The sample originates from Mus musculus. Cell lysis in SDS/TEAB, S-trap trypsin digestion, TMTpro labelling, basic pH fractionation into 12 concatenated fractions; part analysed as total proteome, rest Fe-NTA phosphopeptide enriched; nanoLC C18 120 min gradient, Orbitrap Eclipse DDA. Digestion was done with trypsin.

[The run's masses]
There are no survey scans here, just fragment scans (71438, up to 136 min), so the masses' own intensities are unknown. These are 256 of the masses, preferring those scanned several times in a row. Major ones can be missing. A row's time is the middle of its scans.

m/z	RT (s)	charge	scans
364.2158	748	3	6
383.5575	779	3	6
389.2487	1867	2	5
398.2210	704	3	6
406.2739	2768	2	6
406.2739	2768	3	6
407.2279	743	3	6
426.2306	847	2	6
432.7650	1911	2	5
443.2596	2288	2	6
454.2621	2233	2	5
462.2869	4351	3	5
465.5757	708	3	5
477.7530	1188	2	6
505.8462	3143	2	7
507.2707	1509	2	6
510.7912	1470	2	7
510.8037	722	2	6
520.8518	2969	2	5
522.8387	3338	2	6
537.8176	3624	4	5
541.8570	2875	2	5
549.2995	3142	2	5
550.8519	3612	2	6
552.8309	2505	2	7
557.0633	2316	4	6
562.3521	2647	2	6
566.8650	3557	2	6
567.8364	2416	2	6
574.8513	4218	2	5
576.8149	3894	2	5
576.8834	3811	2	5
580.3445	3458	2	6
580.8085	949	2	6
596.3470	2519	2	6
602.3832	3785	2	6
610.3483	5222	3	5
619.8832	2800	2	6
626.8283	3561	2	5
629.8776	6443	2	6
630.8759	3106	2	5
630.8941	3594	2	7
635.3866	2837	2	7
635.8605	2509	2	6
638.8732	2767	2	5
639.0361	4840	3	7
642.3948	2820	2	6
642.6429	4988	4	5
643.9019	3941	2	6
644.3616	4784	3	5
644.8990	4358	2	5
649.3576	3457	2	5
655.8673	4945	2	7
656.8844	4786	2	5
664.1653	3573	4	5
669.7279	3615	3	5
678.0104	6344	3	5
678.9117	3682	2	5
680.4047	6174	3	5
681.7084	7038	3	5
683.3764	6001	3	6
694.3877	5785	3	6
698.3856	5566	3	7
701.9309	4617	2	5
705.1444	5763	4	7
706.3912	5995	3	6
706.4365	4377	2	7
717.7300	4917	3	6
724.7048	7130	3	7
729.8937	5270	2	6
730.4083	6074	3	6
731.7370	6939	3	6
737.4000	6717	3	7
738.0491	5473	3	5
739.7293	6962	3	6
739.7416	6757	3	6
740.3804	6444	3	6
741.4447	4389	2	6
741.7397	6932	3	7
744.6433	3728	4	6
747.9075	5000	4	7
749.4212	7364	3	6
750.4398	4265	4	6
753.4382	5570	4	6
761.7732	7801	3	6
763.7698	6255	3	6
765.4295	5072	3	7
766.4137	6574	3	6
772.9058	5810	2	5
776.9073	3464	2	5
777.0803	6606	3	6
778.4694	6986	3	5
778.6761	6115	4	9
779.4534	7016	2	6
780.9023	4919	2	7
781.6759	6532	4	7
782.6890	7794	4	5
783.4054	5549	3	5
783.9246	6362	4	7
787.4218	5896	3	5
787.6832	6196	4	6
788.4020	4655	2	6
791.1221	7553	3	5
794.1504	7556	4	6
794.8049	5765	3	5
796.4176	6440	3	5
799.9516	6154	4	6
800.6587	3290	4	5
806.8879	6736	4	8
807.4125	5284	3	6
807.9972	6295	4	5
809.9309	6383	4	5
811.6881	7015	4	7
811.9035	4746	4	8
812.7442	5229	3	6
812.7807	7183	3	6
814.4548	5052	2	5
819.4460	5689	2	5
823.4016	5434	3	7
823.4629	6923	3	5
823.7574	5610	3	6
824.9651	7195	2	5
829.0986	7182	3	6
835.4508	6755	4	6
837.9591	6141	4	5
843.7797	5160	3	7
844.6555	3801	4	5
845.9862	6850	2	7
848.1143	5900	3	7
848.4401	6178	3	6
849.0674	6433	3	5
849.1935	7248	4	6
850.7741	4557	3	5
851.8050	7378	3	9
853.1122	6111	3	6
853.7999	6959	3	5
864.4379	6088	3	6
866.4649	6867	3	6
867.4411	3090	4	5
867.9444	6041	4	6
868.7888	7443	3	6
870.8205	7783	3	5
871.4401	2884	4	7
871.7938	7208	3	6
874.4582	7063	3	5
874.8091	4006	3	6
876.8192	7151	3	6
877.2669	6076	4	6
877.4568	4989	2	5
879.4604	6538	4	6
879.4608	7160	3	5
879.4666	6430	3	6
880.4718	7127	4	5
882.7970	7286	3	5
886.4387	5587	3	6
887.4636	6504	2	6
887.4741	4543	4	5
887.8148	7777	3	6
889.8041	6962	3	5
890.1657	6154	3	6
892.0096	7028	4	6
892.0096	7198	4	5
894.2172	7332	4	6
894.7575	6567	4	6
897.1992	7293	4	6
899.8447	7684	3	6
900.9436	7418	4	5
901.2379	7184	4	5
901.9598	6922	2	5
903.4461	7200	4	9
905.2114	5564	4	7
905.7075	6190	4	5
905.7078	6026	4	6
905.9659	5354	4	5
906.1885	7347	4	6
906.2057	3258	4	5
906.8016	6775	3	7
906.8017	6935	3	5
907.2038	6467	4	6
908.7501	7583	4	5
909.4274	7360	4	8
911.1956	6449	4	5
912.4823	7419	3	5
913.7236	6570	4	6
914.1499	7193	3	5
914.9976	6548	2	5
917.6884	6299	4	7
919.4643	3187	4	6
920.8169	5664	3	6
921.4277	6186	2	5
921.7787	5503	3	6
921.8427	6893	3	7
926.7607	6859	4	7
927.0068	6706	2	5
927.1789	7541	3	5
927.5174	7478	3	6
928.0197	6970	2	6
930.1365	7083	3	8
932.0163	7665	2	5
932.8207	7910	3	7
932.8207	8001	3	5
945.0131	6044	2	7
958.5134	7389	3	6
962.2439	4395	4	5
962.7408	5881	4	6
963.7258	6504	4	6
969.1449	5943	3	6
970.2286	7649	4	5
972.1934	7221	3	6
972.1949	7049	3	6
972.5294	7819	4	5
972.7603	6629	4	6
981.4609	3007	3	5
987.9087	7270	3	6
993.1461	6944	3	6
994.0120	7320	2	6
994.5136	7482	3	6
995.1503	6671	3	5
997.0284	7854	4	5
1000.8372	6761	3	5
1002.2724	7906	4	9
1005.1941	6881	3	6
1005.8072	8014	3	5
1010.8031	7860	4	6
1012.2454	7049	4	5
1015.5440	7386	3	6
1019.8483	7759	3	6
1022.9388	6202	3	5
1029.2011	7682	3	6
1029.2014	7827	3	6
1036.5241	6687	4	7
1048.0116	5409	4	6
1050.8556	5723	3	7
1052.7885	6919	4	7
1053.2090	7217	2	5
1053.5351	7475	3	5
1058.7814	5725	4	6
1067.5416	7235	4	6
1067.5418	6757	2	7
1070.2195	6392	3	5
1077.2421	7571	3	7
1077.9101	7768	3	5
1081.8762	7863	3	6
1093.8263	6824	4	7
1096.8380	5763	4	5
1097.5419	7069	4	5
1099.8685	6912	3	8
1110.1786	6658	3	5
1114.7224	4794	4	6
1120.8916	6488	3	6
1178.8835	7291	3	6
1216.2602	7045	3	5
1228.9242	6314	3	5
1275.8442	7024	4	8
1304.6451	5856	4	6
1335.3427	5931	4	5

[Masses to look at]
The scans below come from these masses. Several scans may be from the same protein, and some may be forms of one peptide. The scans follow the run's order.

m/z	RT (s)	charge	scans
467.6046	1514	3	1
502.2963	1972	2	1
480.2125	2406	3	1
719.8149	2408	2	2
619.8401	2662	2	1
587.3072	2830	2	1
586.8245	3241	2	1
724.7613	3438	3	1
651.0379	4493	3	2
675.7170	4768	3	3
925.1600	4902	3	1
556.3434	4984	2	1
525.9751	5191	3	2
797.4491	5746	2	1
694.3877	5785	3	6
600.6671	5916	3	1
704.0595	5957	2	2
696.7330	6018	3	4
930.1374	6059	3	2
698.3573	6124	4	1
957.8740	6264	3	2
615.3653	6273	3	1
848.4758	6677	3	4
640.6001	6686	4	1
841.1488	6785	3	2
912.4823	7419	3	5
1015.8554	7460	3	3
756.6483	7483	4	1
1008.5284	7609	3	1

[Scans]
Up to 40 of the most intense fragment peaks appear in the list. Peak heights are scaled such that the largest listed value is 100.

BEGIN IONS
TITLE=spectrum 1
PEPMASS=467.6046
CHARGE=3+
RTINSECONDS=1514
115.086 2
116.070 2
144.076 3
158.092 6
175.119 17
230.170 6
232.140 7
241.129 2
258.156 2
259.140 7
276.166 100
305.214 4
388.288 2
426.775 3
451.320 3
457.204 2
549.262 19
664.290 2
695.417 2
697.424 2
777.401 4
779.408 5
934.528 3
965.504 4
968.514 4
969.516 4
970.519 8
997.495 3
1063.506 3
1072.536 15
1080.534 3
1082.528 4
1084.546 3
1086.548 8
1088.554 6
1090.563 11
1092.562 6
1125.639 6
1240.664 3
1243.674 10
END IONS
Possible peptides:
- (+304.21)-K(+304.21)DTGDTR	0.99
Fragment matches: y2 (276.166); y5 (549.262); y1 (175.119); y2-NH3 (259.140); b5 (1125.639); y1-NH3 (158.092); intact tag (305.214); b2^2+ (426.775); y2-H2O (258.156); y6 (664.290)

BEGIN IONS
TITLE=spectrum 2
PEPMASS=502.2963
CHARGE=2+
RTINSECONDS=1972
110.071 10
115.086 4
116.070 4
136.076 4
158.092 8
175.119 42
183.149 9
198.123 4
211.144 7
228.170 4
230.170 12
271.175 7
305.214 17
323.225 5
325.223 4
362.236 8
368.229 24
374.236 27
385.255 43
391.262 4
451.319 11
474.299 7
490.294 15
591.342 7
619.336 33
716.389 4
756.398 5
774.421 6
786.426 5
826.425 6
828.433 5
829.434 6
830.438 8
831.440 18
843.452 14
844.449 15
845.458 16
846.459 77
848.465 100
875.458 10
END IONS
Possible peptides:
- (+304.21)-GAGEPIR	0.65
Fragment matches: y3 (385.255); y1 (175.119); b4 (619.336); y3-NH3 (368.229); intact tag (305.214); b3 (490.294); y1-NH3 (158.092); b1 (362.236); a4 (591.342); y2-NH3 (271.175); b5 (716.389)

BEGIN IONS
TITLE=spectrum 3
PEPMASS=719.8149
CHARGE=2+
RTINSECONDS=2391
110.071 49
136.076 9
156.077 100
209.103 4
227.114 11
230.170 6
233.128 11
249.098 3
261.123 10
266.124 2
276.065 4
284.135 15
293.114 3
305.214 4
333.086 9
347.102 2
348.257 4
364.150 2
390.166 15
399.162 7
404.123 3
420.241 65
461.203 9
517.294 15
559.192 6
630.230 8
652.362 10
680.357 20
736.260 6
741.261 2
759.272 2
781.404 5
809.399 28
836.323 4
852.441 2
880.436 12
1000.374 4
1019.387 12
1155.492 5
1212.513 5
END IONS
Possible peptides:
- (+304.21)-DPYEAC(+57.02)DGAH	0.99
Fragment matches: y1 (156.077); b1 (420.241); imm H (110.071); b4 (809.399); b3 (680.357); internal PYE (390.166); y3 (284.135); b2 (517.294); y9 (1019.387); b5 (880.436); internal PY-CO (233.128); y2 (227.114); a3 (652.362); internal PY (261.123); internal C(+57.02)DG (333.086); internal PYEA (461.203); imm Y (136.076); y6 (630.230); y4 (399.162); y5 (559.192); internal PYEAC(+57.02)D (736.260); a4 (781.404); b8 (1212.513); b7 (1155.492); intact tag (305.214); internal C(+57.02)D (276.065); y2-H2O (209.103); internal AC(+57.02)DG (404.123); internal YE (293.114); y7 (759.272); y3-H2O (266.124); a5 (852.441); internal YEA (364.150); y7-H2O (741.261); internal AC(+57.02)D (347.102)

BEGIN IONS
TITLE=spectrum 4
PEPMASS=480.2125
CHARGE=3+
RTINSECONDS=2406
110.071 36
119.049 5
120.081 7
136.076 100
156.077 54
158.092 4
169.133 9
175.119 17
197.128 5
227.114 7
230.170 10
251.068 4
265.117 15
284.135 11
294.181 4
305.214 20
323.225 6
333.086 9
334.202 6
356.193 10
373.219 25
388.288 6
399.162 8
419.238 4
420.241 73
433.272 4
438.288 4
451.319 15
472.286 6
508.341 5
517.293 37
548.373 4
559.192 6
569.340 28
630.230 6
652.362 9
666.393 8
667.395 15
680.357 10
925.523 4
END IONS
Same neutral mass as scan 3, in a different charge state and at about the same time. Shared peaks include scan 3's b2, b3, y1, y2, y3, y4, y5 and y6.
Possible peptides:
- (+304.21)-DPYEAC(+57.02)DGAH	0.99
Fragment matches: imm Y (136.076); b1 (420.241); y1 (156.077); b2 (517.293); imm H (110.071); intact tag (305.214); y3 (284.135); b3 (680.357); internal C(+57.02)DG (333.086); a3 (652.362); y4 (399.162); y2 (227.114); y5 (559.192); y6 (630.230)

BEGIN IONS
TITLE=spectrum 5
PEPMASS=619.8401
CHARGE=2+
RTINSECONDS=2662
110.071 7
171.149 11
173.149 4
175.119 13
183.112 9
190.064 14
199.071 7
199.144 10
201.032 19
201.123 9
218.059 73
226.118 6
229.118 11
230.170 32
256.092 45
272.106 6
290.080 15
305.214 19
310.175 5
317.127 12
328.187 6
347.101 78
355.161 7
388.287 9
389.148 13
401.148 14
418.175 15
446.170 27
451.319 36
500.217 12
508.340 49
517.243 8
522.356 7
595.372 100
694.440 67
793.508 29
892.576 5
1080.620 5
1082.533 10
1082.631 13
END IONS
Possible peptides:
- GC(+57.02)EVVVSGK(+304.21)	0.99
Fragment matches: y3 (595.372); b3 (347.101); b2 (218.059); y4 (694.440); y2 (508.340); y1 (451.319); y5 (793.508); b4 (446.170); intact tag (305.214); internal C(+57.02)E (290.080); a4 (418.175); a2 (190.064); internal C(+57.02)EV (389.148); internal EV (229.118); internal VV-CO (171.149); internal VV (199.144); internal EV-CO (201.123); internal EVV (328.187); internal EVV-H2O (310.175); y6 (892.576)

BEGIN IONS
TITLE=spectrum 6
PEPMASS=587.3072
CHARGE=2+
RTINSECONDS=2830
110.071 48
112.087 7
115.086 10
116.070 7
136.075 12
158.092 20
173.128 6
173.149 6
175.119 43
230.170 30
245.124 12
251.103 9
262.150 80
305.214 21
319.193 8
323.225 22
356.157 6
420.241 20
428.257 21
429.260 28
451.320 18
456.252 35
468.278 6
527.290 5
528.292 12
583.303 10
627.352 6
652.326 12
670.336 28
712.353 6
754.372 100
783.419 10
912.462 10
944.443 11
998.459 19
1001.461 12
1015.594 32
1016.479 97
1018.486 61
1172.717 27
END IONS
Possible peptides:
- (+304.21)-DYSLESR	0.99
Fragment matches: y6 (754.372); y2 (262.150); y1 (175.119); b3 (670.336); intact tag (305.214); b1 (420.241); y1-NH3 (158.092); b3-H2O (652.326); y2-NH3 (245.124); imm Y (136.075); b4 (783.419); b5 (912.462); b2 (583.303); imm R-NH3 (112.087)

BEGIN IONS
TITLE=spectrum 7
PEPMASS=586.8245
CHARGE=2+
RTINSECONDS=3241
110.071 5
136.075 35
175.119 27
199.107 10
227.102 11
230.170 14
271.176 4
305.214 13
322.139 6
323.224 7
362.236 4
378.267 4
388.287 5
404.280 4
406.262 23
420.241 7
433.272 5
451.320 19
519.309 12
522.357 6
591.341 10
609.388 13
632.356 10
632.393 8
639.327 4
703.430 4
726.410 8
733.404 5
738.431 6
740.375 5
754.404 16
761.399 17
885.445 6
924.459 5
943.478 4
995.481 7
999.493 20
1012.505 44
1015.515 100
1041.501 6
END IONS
Possible peptides:
- (+304.21)-QTGYMLR	0.99
Fragment matches: imm Y (136.075); y1 (175.119); b4 (754.404); intact tag (305.214); b3 (591.341); a4 (726.410); b5 (885.445); internal TGY (322.139); b1 (433.272); y6 (740.375); y5 (639.327); y2-NH3 (271.176)
Probable co-eluting peptide: (+304.21)-TPEEYPESAK(+304.21)/3 at m/z 586.99, with y1 (451.320); y2 (522.357); y3 (609.388); b3 (632.356); y4 (738.431); b4 (761.399); b5 (924.459)

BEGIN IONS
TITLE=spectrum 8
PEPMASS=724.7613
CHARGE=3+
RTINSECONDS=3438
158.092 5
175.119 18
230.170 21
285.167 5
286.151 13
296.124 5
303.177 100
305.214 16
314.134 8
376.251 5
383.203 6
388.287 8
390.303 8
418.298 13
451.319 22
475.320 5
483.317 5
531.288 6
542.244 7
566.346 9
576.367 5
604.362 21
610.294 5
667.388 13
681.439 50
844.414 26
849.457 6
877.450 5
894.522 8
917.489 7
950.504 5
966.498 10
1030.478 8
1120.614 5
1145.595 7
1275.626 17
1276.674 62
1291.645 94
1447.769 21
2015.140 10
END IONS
Possible peptides:
- (+304.21)-K(+304.21)VESPETNIDK(+304.21)	0.90
Fragment matches: y1 (451.319); intact tag (305.214); y2 (566.346); y5 (894.522); b3^2+ (483.317); y7 (1120.614)
Probable co-eluting peptide: (+304.21)-LGEPSEIDQR/2 at m/z 724.39, with y1 (175.119); y2 (303.177); b2 (475.320); y4 (531.288); b3 (604.362); y7 (844.414); b6 (917.489); y9 (1030.478); b8 (1145.595)

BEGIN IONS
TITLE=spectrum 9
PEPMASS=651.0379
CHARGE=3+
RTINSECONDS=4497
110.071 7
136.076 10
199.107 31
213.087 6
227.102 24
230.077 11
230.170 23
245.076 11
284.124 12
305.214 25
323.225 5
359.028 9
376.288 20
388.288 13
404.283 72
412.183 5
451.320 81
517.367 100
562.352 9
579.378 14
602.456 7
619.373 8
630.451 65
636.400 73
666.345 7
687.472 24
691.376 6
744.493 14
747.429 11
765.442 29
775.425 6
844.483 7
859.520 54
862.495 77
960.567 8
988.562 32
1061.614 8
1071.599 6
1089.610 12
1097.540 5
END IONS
Possible peptides:
- (+304.21)-VLIGGDETPEGQK(+304.21)	0.99
Fragment matches: b2 (517.367); y1 (451.320); y5 (862.495); y3 (636.400); b1 (404.283); b3 (630.451); b6 (859.520); b7 (988.562); internal TP (199.107); y4 (765.442); intact tag (305.214); internal PE (227.102); b4 (687.472); a1 (376.288); y2 (579.378); b5 (744.493); b8 (1089.610); internal PEG (284.124); internal GGD (230.077); y4-H2O (747.429); internal DE (245.076); y2-NH3 (562.352); y3-NH3 (619.373); a8 (1061.614); a7 (960.567); a3 (602.456); y5-H2O (844.483); b8-H2O (1071.599); internal PEGQ (412.183)

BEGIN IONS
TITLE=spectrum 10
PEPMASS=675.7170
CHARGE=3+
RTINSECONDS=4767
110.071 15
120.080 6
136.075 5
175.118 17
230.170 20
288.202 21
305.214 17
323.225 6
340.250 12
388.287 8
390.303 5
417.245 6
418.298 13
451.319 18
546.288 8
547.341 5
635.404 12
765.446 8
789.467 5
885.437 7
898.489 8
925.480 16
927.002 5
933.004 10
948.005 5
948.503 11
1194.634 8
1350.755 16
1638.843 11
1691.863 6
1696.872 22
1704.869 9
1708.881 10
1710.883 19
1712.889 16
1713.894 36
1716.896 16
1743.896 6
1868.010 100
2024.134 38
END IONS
Possible peptides:
- (+304.21)-LEELEK(+304.21)EEELR	0.90
Fragment matches: y2 (288.202); y1 (175.118); intact tag (305.214); b1 (418.298); y4 (546.288); y3 (417.245); b2 (547.341); b4 (789.467); a1 (390.303)

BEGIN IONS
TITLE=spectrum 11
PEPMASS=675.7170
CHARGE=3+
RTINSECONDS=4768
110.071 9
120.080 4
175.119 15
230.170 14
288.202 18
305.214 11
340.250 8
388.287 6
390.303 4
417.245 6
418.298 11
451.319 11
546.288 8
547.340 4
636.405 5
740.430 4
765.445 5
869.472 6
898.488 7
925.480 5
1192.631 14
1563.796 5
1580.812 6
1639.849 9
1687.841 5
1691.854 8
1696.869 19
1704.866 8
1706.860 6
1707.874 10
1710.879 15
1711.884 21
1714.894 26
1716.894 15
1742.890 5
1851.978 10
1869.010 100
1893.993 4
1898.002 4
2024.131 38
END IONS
The same precursor as scan 10 and at about the same time. The peaks in common include that scan's b1, b2, y1, y2, y3 and y4.
Possible peptides:
- (+304.21)-LEELEK(+304.21)EEELR	0.99
Fragment matches: y2 (288.202); y1 (175.119); b1 (418.298); intact tag (305.214); y4 (546.288); y3 (417.245); b9^2+ (869.472); b2 (547.340); a1 (390.303); b7^2+ (740.430)

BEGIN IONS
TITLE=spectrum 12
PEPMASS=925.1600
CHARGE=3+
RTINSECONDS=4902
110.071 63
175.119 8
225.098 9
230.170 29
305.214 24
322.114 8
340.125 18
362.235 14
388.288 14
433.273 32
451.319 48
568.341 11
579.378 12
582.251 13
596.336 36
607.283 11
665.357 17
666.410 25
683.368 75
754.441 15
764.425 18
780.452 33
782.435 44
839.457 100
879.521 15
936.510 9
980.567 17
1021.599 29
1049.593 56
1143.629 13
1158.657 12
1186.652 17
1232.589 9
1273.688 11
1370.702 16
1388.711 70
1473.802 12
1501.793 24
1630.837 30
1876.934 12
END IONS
Possible peptides:
- (+304.21)-GAYSVGPLHSDLEYTVNSQK(+304.21)	0.99
Fragment matches: b6 (839.457); b4 (683.368); b11 (1388.711); imm H (110.071); b8 (1049.593); y1 (451.319); b5 (782.435); b3 (596.336); y4 (780.452); b2 (433.273); b13 (1630.837); a8 (1021.599); y3 (666.410); intact tag (305.214); b12 (1501.793); internal HSD (340.125); b5-H2O (764.425); b9 (1186.652); y6 (980.567); b4-H2O (665.357); b11-H2O (1370.702); a5 (754.441); y5 (879.521); b1 (362.235); y7 (1143.629); b15-H2O (1876.934); a9 (1158.657); a12 (1473.802); y2 (579.378); a3 (568.341); b10 (1273.688); internal HS (225.098); b7 (936.510); internal HSD-H2O (322.114)

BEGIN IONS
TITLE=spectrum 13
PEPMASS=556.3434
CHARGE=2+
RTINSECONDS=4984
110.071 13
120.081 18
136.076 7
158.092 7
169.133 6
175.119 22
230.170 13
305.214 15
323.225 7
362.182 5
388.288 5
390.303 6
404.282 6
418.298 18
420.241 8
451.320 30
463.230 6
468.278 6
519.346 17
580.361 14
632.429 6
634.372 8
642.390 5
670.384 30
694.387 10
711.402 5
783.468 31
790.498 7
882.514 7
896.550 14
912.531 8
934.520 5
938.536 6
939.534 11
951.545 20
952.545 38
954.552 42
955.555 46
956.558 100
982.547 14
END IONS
Possible peptides:
- (+304.21)-ITITGFR	0.99
Fragment matches: y1 (175.119); imm F (120.081); b1 (418.298); b2 (519.346); intact tag (305.214); y6 (694.387); b5 (790.498); y1-NH3 (158.092); y4-NH3 (463.230); b3 (632.429); a1 (390.303); y3-NH3 (362.182)

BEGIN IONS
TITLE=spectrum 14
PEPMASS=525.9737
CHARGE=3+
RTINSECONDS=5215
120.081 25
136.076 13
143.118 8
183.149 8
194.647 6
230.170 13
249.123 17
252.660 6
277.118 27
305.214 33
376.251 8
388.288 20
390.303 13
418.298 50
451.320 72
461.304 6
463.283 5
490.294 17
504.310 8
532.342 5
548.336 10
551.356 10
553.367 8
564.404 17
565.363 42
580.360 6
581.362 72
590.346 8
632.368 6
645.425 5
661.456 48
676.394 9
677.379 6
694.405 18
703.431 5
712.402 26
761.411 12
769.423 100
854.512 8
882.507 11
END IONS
Possible peptides:
- (+304.21)-LYMGLENK(+304.21)	0.99
Fragment matches: b4 (769.423); b2 (581.362); y1 (451.320); b1 (418.298); y2 (565.363); intact tag (305.214); b3 (712.402); y3 (694.405); a1 (390.303); imm Y (136.076); b5 (882.507); y2-NH3 (548.336); y3-H2O (676.394); a5 (854.512); a2 (553.367); y3-NH3 (677.379)

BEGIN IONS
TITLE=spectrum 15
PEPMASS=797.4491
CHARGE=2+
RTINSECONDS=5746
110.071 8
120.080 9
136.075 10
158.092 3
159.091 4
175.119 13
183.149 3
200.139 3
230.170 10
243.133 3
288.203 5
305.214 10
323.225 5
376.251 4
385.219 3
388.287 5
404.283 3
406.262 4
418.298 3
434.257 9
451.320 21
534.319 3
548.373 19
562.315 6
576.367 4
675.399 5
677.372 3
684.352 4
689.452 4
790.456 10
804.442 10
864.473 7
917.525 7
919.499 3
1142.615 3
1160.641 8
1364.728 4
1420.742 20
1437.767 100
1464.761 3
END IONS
Possible peptides:
- (+304.21)-EQLELFQNIR	0.99
Fragment matches: y1 (175.119); intact tag (305.214); b4 (804.442); y6 (790.456); imm F (120.080); b1 (434.257); y9 (1160.641); b5 (917.525); b2 (562.315); b3 (675.399); y2 (288.203); a1 (406.262); y1-NH3 (158.092); y3-NH3 (385.219); y7 (919.499); a2 (534.319); y5 (677.372)

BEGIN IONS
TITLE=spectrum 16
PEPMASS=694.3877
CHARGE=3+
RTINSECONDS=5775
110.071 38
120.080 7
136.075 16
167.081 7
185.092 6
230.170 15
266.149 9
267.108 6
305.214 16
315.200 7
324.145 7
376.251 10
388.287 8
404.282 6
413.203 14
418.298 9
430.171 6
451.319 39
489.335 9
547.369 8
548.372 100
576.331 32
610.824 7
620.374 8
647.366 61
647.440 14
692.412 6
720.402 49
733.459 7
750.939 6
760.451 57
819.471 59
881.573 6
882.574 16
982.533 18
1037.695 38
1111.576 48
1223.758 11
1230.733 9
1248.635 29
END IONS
Possible peptides:
- (+304.21)-ALC(+57.02)AVYEHWVPK(+304.21)	0.99
Fragment matches: y2 (548.372); b5 (819.471); b4 (720.402); b7 (1111.576); y1 (451.319); imm H (110.071); b8 (1248.635); b6 (982.533); intact tag (305.214); imm Y (136.075); y3 (647.440); b1 (376.251); b2 (489.335); internal HW (324.145); internal EH (267.108); internal YEH (430.171); a4 (692.412)
Probable co-eluting peptide: (+304.21)-VGDAIPSVEVFEGEPGK(+304.21)K(+304.21)/4 at m/z 693.40, with b3 (576.331); b4 (647.366); b5 (760.451); y4 (1037.695); y6 (1223.758)

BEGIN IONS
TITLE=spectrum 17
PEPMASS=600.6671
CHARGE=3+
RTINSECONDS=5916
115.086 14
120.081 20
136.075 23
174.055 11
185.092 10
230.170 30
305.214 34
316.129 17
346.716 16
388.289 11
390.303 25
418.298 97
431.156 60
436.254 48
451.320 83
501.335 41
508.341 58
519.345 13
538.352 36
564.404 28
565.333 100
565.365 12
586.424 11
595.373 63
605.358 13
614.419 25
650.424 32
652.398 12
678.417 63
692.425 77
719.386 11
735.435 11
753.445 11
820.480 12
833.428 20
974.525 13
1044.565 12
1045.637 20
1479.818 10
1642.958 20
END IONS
Possible peptides:
- (+304.21)-IM(+15.99)LPW(+31.99)DPSGK(+304.21)	0.85
Fragment matches: b2 (565.333); b1 (418.298); y1 (451.320); y4 (692.425); y3 (595.373); b3 (678.417); internal PW(+31.99)D (431.156); y2 (508.341); b2-CH4SO (501.335); intact tag (305.214); a3 (650.424); a1 (390.303); b3-CH4SO (614.419); internal PW(+31.99) (316.129); y4^2+ (346.716); b6-CH4SO (1044.565); internal PS (185.092)

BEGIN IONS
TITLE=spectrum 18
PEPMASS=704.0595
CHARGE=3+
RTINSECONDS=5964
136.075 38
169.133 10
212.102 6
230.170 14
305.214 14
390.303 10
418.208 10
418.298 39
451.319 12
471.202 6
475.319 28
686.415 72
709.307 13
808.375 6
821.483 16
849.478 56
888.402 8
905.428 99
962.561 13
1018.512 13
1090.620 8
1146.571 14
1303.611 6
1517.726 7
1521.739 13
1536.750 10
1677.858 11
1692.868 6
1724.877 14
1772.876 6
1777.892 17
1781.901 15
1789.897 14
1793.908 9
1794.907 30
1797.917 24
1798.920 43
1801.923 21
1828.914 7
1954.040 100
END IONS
Possible peptides: unknown

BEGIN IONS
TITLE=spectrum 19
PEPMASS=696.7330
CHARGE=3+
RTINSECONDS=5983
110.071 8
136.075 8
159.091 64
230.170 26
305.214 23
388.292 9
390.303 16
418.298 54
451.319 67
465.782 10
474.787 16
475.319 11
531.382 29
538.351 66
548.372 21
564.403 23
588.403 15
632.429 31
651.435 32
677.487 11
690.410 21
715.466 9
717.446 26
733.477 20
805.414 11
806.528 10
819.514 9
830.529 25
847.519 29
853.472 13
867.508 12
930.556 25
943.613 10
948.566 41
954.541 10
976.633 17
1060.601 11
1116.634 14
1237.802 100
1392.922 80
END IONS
Possible peptides:
- (+304.21)-ILTTNTWSSELSK(+304.21)	0.99
Fragment matches: y1 (451.319); y2 (538.351); imm W (159.091); b1 (418.298); b6 (948.566); y3 (651.435); b3 (632.429); b2 (531.382); b5 (847.519); b6-H2O (930.556); intact tag (305.214); b4 (733.477); a1 (390.303); b7-H2O (1116.634); y5 (867.508); y6 (954.541); b4-H2O (715.466)

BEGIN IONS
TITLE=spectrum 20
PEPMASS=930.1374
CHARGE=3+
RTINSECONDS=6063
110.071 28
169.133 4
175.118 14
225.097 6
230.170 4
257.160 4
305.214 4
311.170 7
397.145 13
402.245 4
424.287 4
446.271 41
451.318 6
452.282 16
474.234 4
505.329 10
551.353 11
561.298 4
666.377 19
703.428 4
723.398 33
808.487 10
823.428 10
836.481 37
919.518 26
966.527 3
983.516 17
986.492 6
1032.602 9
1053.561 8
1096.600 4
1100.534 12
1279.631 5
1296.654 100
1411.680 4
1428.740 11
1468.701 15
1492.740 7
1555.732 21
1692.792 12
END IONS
Possible peptides:
- (+304.21)-FVDGLM(+15.99)IHSGDPVNYYVDTAVR	0.99
Fragment matches: y11 (1296.654); y4 (446.271); b5 (836.481); b4 (723.398); imm H (110.071); b6-CH4SO (919.518); y14 (1555.732); b3 (666.377); b6 (983.516); b1 (452.282); y13 (1468.701); y1 (175.118); internal HSGD (397.145); y15 (1692.792); y9 (1100.534); b2 (551.353); b11-CH4SO (1428.740); y7 (823.428); a5 (808.487); b7-CH4SO (1032.602); internal PVN (311.170); b11 (1492.740); y8 (986.492); internal HS (225.097); y11-NH3 (1279.631); y5 (561.298); a1 (424.287); internal PVNY (474.234); b7 (1096.600); y2-NH3 (257.160); intact tag (305.214); y12 (1411.680)

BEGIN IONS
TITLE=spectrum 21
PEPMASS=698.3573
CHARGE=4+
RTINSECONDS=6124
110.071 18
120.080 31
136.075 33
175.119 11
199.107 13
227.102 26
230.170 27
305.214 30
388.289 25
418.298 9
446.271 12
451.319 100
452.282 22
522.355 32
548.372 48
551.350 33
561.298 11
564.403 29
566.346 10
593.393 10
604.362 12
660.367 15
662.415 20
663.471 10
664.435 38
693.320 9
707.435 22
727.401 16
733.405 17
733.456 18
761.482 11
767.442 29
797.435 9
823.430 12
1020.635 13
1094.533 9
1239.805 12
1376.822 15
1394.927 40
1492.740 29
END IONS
Possible peptides:
- (+304.21)-FVDGLM(+15.99)IHSGDPVNYYVDTAVR selected as M+2	0.70
- (+304.21)-FVDGLMIH(+15.99)SGDPVNYYVDTAVR selected as M+2	0.15
These differ only in where the modification sits.
Fragment matches under the best match: b2 (551.350); imm Y (136.075); imm F (120.080); intact tag (305.214); b11 (1492.740); b1 (452.282); imm H (110.071); y6 (660.367); y4 (446.271); y7 (823.430); y5 (561.298); y1 (175.119)

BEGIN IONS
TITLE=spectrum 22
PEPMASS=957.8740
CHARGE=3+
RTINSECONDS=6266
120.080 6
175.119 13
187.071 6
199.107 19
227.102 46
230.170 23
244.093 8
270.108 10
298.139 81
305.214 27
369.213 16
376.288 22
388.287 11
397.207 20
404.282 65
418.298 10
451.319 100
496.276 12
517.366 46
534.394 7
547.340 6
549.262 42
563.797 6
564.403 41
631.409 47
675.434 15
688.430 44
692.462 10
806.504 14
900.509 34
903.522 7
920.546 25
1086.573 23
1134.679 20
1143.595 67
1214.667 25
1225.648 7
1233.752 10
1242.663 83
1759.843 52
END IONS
Possible peptides:
- (+304.21)-VLNGPDGEGVPEAVVTLNNQIK(+304.21)	0.99
Fragment matches: y1 (451.319); b10 (1242.663); internal PEA (298.139); b9 (1143.595); b1 (404.282); b3 (631.409); internal PE (227.102); b2 (517.366); b4 (688.430); y2 (564.403); b6 (900.509); intact tag (305.214); a10 (1214.667); y5 (920.546); b8 (1086.573); a1 (376.288); internal VPEA (397.207); y7 (1134.679); internal PE-CO (199.107); y3-NH3 (675.434); y4 (806.504); internal PEAVV (496.276); y8 (1233.752); y3 (692.462); internal GPD (270.108); internal GEG (244.093); y5-NH3 (903.522); b10-NH3 (1225.648); internal GE (187.071)

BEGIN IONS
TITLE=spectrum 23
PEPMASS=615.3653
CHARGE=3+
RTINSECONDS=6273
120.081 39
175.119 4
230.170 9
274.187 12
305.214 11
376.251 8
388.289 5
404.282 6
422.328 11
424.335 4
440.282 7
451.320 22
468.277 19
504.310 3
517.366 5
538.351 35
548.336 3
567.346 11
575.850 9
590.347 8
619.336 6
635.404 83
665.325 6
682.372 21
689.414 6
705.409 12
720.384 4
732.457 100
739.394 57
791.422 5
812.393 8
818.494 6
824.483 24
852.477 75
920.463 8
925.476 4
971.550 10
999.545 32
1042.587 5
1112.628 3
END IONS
Possible peptides:
- (+304.21)-YVDGLFLPPSK(+304.21)	0.99
Fragment matches: y4 (732.457); y3 (635.404); b5 (852.477); b4 (739.394); imm F (120.081); y2 (538.351); b6 (999.545); a5 (824.483); y1 (451.320); b3 (682.372); b1 (468.277); intact tag (305.214); b2 (567.346); a6 (971.550); a1 (440.282); b7 (1112.628)

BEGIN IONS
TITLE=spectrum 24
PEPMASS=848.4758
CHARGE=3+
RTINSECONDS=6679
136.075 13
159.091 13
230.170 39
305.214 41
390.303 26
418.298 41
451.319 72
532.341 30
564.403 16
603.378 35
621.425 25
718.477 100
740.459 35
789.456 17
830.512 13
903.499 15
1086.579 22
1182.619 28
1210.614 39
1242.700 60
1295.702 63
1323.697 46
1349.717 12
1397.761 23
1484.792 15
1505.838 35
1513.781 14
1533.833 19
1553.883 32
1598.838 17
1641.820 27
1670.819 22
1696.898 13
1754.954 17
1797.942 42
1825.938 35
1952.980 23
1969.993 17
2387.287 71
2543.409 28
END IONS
Possible peptides: no confident match

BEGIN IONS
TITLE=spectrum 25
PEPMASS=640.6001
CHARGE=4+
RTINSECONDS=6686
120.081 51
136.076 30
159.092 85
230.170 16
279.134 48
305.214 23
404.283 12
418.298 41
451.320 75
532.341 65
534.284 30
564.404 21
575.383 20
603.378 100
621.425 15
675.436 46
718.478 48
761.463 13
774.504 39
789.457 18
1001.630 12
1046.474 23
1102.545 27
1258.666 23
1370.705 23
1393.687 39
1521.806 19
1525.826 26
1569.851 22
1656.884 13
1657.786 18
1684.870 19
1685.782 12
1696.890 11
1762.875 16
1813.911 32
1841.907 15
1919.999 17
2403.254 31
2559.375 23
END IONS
Possible peptides:
- (+304.21)-INAWNSPTLPIYEPGLK(+304.21) + a calcium ion in place of two protons (+37.947 Da) (site open)	0.90
Fragment matches: b3 (603.378); imm W (159.092); y1 (451.320); b2 (532.341); y4 (718.478); b1 (418.298); a13 (1813.911); imm Y (136.076); y8 (1258.666); intact tag (305.214); p (2559.375); y11 (1569.851); y2 (564.404); a3 (575.383); b4 (789.457); b13 (1841.907); y3 (621.425); y12 (1656.884); a4 (761.463)

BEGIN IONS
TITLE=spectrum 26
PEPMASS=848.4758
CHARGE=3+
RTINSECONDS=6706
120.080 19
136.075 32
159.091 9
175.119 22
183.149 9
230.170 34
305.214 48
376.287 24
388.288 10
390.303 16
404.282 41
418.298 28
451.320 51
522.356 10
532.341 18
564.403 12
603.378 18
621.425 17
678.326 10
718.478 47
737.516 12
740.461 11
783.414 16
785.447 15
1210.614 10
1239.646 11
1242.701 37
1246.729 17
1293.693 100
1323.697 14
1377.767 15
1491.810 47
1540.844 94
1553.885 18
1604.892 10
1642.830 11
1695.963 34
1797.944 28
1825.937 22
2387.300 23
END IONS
Compared with scan 25, the neutral mass is about 15.97 Da lighter. Recurring here: that scan's b1, b2, b3, y1, y2, y3 and y4. Shifted by that mass: that scan's b13 to 1825.937, y8 to 1242.701, y11 to 1553.885.
Possible peptides:
- (+304.21)-INAWNSPTLPIYEPGLK(+304.21) with a sodium ion in place of a proton (+21.982 Da) (unlocalised)	0.90
Fragment matches: y1 (451.320); intact tag (305.214); y4 (718.478); y8 (1242.701); imm Y (136.075); b1 (418.298); a13 (1797.944); b13 (1825.937); y11 (1553.885); b3 (603.378); b2 (532.341); y3 (621.425); a1 (390.303); y2 (564.403); imm W (159.091)

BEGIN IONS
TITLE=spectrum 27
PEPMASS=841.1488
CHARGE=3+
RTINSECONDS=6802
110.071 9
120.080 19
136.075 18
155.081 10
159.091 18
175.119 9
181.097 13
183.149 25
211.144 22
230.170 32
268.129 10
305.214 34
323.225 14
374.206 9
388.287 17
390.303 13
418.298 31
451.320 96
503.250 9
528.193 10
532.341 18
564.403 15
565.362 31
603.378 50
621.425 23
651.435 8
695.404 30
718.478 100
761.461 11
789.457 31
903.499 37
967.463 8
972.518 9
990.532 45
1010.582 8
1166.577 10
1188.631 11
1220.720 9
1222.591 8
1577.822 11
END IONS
Relative to scan 26, the neutral mass is about 21.98 Da lighter. The peaks in common include that scan's b1, b2, b3, y1, y2, y3 and y4. Shifted by that mass: scan 26's y8 to 1220.720.
Possible peptides:
- (+304.21)-INAWNSPTLPIYEPGLK(+304.21)	0.99
Fragment matches: y4 (718.478); y1 (451.320); b3 (603.378); b6 (990.532); b5 (903.499); intact tag (305.214); b1 (418.298); b4 (789.457); internal LP-CO (183.149); y3 (621.425); internal LP (211.144); imm Y (136.075); b2 (532.341); imm W (159.091); y2 (564.403); a1 (390.303); a4 (761.461); b8 (1188.631); internal PG (155.081); b6-H2O (972.518); internal PIYE (503.250); y8 (1220.720); internal PIY (374.206); y6 (1010.582)

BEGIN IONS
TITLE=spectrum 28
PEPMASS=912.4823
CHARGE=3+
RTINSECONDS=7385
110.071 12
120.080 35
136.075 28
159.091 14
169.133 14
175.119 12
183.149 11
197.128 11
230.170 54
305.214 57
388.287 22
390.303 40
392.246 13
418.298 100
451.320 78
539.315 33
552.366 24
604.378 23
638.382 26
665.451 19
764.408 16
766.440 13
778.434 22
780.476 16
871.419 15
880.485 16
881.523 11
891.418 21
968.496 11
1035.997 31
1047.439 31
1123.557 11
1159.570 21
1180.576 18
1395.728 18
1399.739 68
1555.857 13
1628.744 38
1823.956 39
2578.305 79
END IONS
Possible peptides: unassigned

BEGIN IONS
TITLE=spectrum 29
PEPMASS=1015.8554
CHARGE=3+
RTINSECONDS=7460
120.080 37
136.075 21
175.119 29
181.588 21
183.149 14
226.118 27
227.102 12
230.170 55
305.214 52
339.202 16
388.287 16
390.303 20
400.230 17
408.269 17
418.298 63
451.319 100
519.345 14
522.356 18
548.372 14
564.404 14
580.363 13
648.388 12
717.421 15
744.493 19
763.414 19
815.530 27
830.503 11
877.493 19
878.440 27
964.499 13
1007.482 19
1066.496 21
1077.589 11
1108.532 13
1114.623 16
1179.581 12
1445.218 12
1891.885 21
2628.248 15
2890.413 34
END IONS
Possible peptides:
- (+304.21)-LTEDDETFLSANASAVLSQFEK(+304.21) with a sodium ion in place of a proton (+21.982 Da) (unlocalised)	0.40
Fragment matches: y1 (451.319); b1 (418.298); intact tag (305.214); imm F (120.080); b5 (878.440); a1 (390.303); b6 (1007.482); b4 (763.414); y21 (2628.248); b2 (519.345); y5 (964.499); b7 (1108.532); b3 (648.388); y6 (1077.589)

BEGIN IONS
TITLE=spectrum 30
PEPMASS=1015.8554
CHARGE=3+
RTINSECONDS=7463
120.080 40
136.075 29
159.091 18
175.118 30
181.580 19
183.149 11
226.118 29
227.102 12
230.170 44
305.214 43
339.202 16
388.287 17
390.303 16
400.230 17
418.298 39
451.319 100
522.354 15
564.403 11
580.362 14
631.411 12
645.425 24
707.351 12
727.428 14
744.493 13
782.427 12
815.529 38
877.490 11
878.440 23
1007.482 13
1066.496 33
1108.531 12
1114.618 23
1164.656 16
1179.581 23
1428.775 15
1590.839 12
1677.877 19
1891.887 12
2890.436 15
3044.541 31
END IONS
Possible peptides: unidentified

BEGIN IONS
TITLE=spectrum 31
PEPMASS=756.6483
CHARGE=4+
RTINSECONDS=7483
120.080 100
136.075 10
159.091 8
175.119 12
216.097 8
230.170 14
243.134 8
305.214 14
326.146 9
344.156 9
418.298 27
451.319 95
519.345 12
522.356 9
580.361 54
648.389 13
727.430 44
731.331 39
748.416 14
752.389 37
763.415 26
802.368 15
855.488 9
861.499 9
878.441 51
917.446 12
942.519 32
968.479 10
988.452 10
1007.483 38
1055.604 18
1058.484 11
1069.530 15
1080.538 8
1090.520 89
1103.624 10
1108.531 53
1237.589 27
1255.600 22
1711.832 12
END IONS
Possible peptides:
- (+304.21)-LTEDDETFLSANASAVLSQFEK(+304.21)	0.99
Fragment matches: imm F (120.080); y1 (451.319); b7-H2O (1090.520); y2 (580.361); b7 (1108.531); b5 (878.441); y3 (727.430); b6 (1007.483); p-NH3^4+ (752.389); y5 (942.519); b1 (418.298); b8-H2O (1237.589); b4 (763.415); b8 (1255.600); y6 (1055.604); intact tag (305.214); b3 (648.389); b13 (1711.832); b2 (519.345); internal SANA (344.156); y4 (855.488); internal SQ (216.097); a7 (1080.538)

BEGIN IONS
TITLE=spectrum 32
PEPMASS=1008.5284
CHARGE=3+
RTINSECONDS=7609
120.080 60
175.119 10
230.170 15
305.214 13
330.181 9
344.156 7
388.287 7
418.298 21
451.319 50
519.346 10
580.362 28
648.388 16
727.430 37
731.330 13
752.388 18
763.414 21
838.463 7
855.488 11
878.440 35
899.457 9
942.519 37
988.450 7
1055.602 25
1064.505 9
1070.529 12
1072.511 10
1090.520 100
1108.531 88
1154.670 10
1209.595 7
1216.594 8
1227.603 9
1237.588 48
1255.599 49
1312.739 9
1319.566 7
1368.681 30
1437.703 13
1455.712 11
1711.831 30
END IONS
The same neutral mass as scan 31, at another charge, but 2 min later. Shared peaks include that scan's b8, b13, y1, y2, y3, y4, y5 and y6.
Possible peptides:
- (+304.21)-LTEDDETFLSANASAVLSQFEK(+304.21)	0.99
Fragment matches: b7-H2O (1090.520); b7 (1108.531); imm F (120.080); y1 (451.319); b8 (1255.599); b8-H2O (1237.588); y3 (727.430); y5 (942.519); b5 (878.440); b9 (1368.681); b13 (1711.831); y2 (580.362); y6 (1055.602); b4 (763.414); b1 (418.298); b3 (648.388); intact tag (305.214); b10-H2O (1437.703); b10 (1455.712); y4 (855.488); b2 (519.346); y7 (1154.670); y9 (1312.739); a8 (1227.603); y4-NH3 (838.463); internal SANA (344.156)

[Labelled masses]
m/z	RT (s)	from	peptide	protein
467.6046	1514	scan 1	(+304.21)-K(+304.21)DTGDTR	Ugdh
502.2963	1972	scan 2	(+304.21)-GAGEPIR (uncertain)	-
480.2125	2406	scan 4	(+304.21)-DPYEAC(+57.02)DGAH	Ugdh
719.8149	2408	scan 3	(+304.21)-DPYEAC(+57.02)DGAH	Ugdh
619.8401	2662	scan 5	GC(+57.02)EVVVSGK(+304.21)	Rps3
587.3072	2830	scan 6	(+304.21)-DYSLESR	Ttc39b
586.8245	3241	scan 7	(+304.21)-QTGYMLR	Nomo1
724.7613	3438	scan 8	(+304.21)-K(+304.21)VESPETNIDK(+304.21)	Zc3h11a
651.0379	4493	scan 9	(+304.21)-VLIGGDETPEGQK(+304.21)	Ugdh
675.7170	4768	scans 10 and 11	(+304.21)-LEELEK(+304.21)EEELR	Gtpbp4
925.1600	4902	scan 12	(+304.21)-GAYSVGPLHSDLEYTVNSQK(+304.21)	Nomo1
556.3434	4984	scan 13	(+304.21)-ITITGFR	Nomo1
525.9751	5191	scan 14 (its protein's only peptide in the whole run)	(+304.21)-LYMGLENK(+304.21)	Smyd2 (rests on one peptide)
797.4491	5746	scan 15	(+304.21)-EQLELFQNIR	Gtpbp4
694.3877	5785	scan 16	(+304.21)-ALC(+57.02)AVYEHWVPK(+304.21)	Ugdh
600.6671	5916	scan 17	(+304.21)-IM(+15.99)LPW(+31.99)DPSGK(+304.21)	Rps3
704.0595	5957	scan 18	no label	-
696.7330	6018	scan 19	(+304.21)-ILTTNTWSSELSK(+304.21)	Ugdh
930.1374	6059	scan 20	(+304.21)-FVDGLM(+15.99)IHSGDPVNYYVDTAVR	Rps3
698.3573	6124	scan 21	(+304.21)-FVDGLM(+15.99)IHSGDPVNYYVDTAVR selected as M+2 (site uncertain)	Rps3
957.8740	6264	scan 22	(+304.21)-VLNGPDGEGVPEAVVTLNNQIK(+304.21)	Nomo1
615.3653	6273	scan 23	(+304.21)-YVDGLFLPPSK(+304.21)	Zc3h11a
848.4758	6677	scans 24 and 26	(+304.21)-INAWNSPTLPIYEPGLK(+304.21) + a sodium ion in place of a proton (+21.982 Da) (site open)	Ugdh
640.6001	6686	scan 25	(+304.21)-INAWNSPTLPIYEPGLK(+304.21), carrying a calcium ion in place of two protons (+37.947 Da) at an undetermined site	Ugdh
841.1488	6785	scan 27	(+304.21)-INAWNSPTLPIYEPGLK(+304.21)	Ugdh
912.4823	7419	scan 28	no label	-
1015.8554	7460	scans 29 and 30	(+304.21)-LTEDDETFLSANASAVLSQFEK(+304.21) plus a sodium ion in place of a proton (+21.982 Da), site not determined (only a guess)	Lzic, if the peptide is right
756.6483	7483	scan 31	(+304.21)-LTEDDETFLSANASAVLSQFEK(+304.21)	Lzic
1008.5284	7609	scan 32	(+304.21)-LTEDDETFLSANASAVLSQFEK(+304.21)	Lzic

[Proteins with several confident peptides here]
- Scans 1, 3, 4, 9, 16, 19, 25, 26 and 27: 6 peptides of UDP-glucose 6-dehydrogenase (Ugdh, O70475). These scans cover residues 42-58, 178-190, 194-205, 208-220, 340-346 and 400-409 of its 493 residues.
- Scans 5, 17, 20 and 21: 3 peptides of Small ribosomal subunit protein uS3 (Rps3, P62908). These scans cover residues 133-141, 152-173 and 188-197 of its 243 residues.
- Scans 7, 12, 13 and 22: 4 peptides of BOS complex subunit NOMO1 (Nomo1, Q6GQT9). These scans cover residues 327-348, 579-585, 828-847 and 944-950 of its 1214 residues.
- Scans 8 and 23: 2 peptides of Zinc finger CCCH domain-containing protein 11A (Zc3h11a, Q6NZF1). These scans cover residues 89-99 and 309-319 of its 792 residues.
- Scans 10, 11 and 15: 2 peptides of GTP-binding protein 4 (Gtpbp4, Q99ME9). These scans cover residues 267-276 and 450-460 of its 634 residues.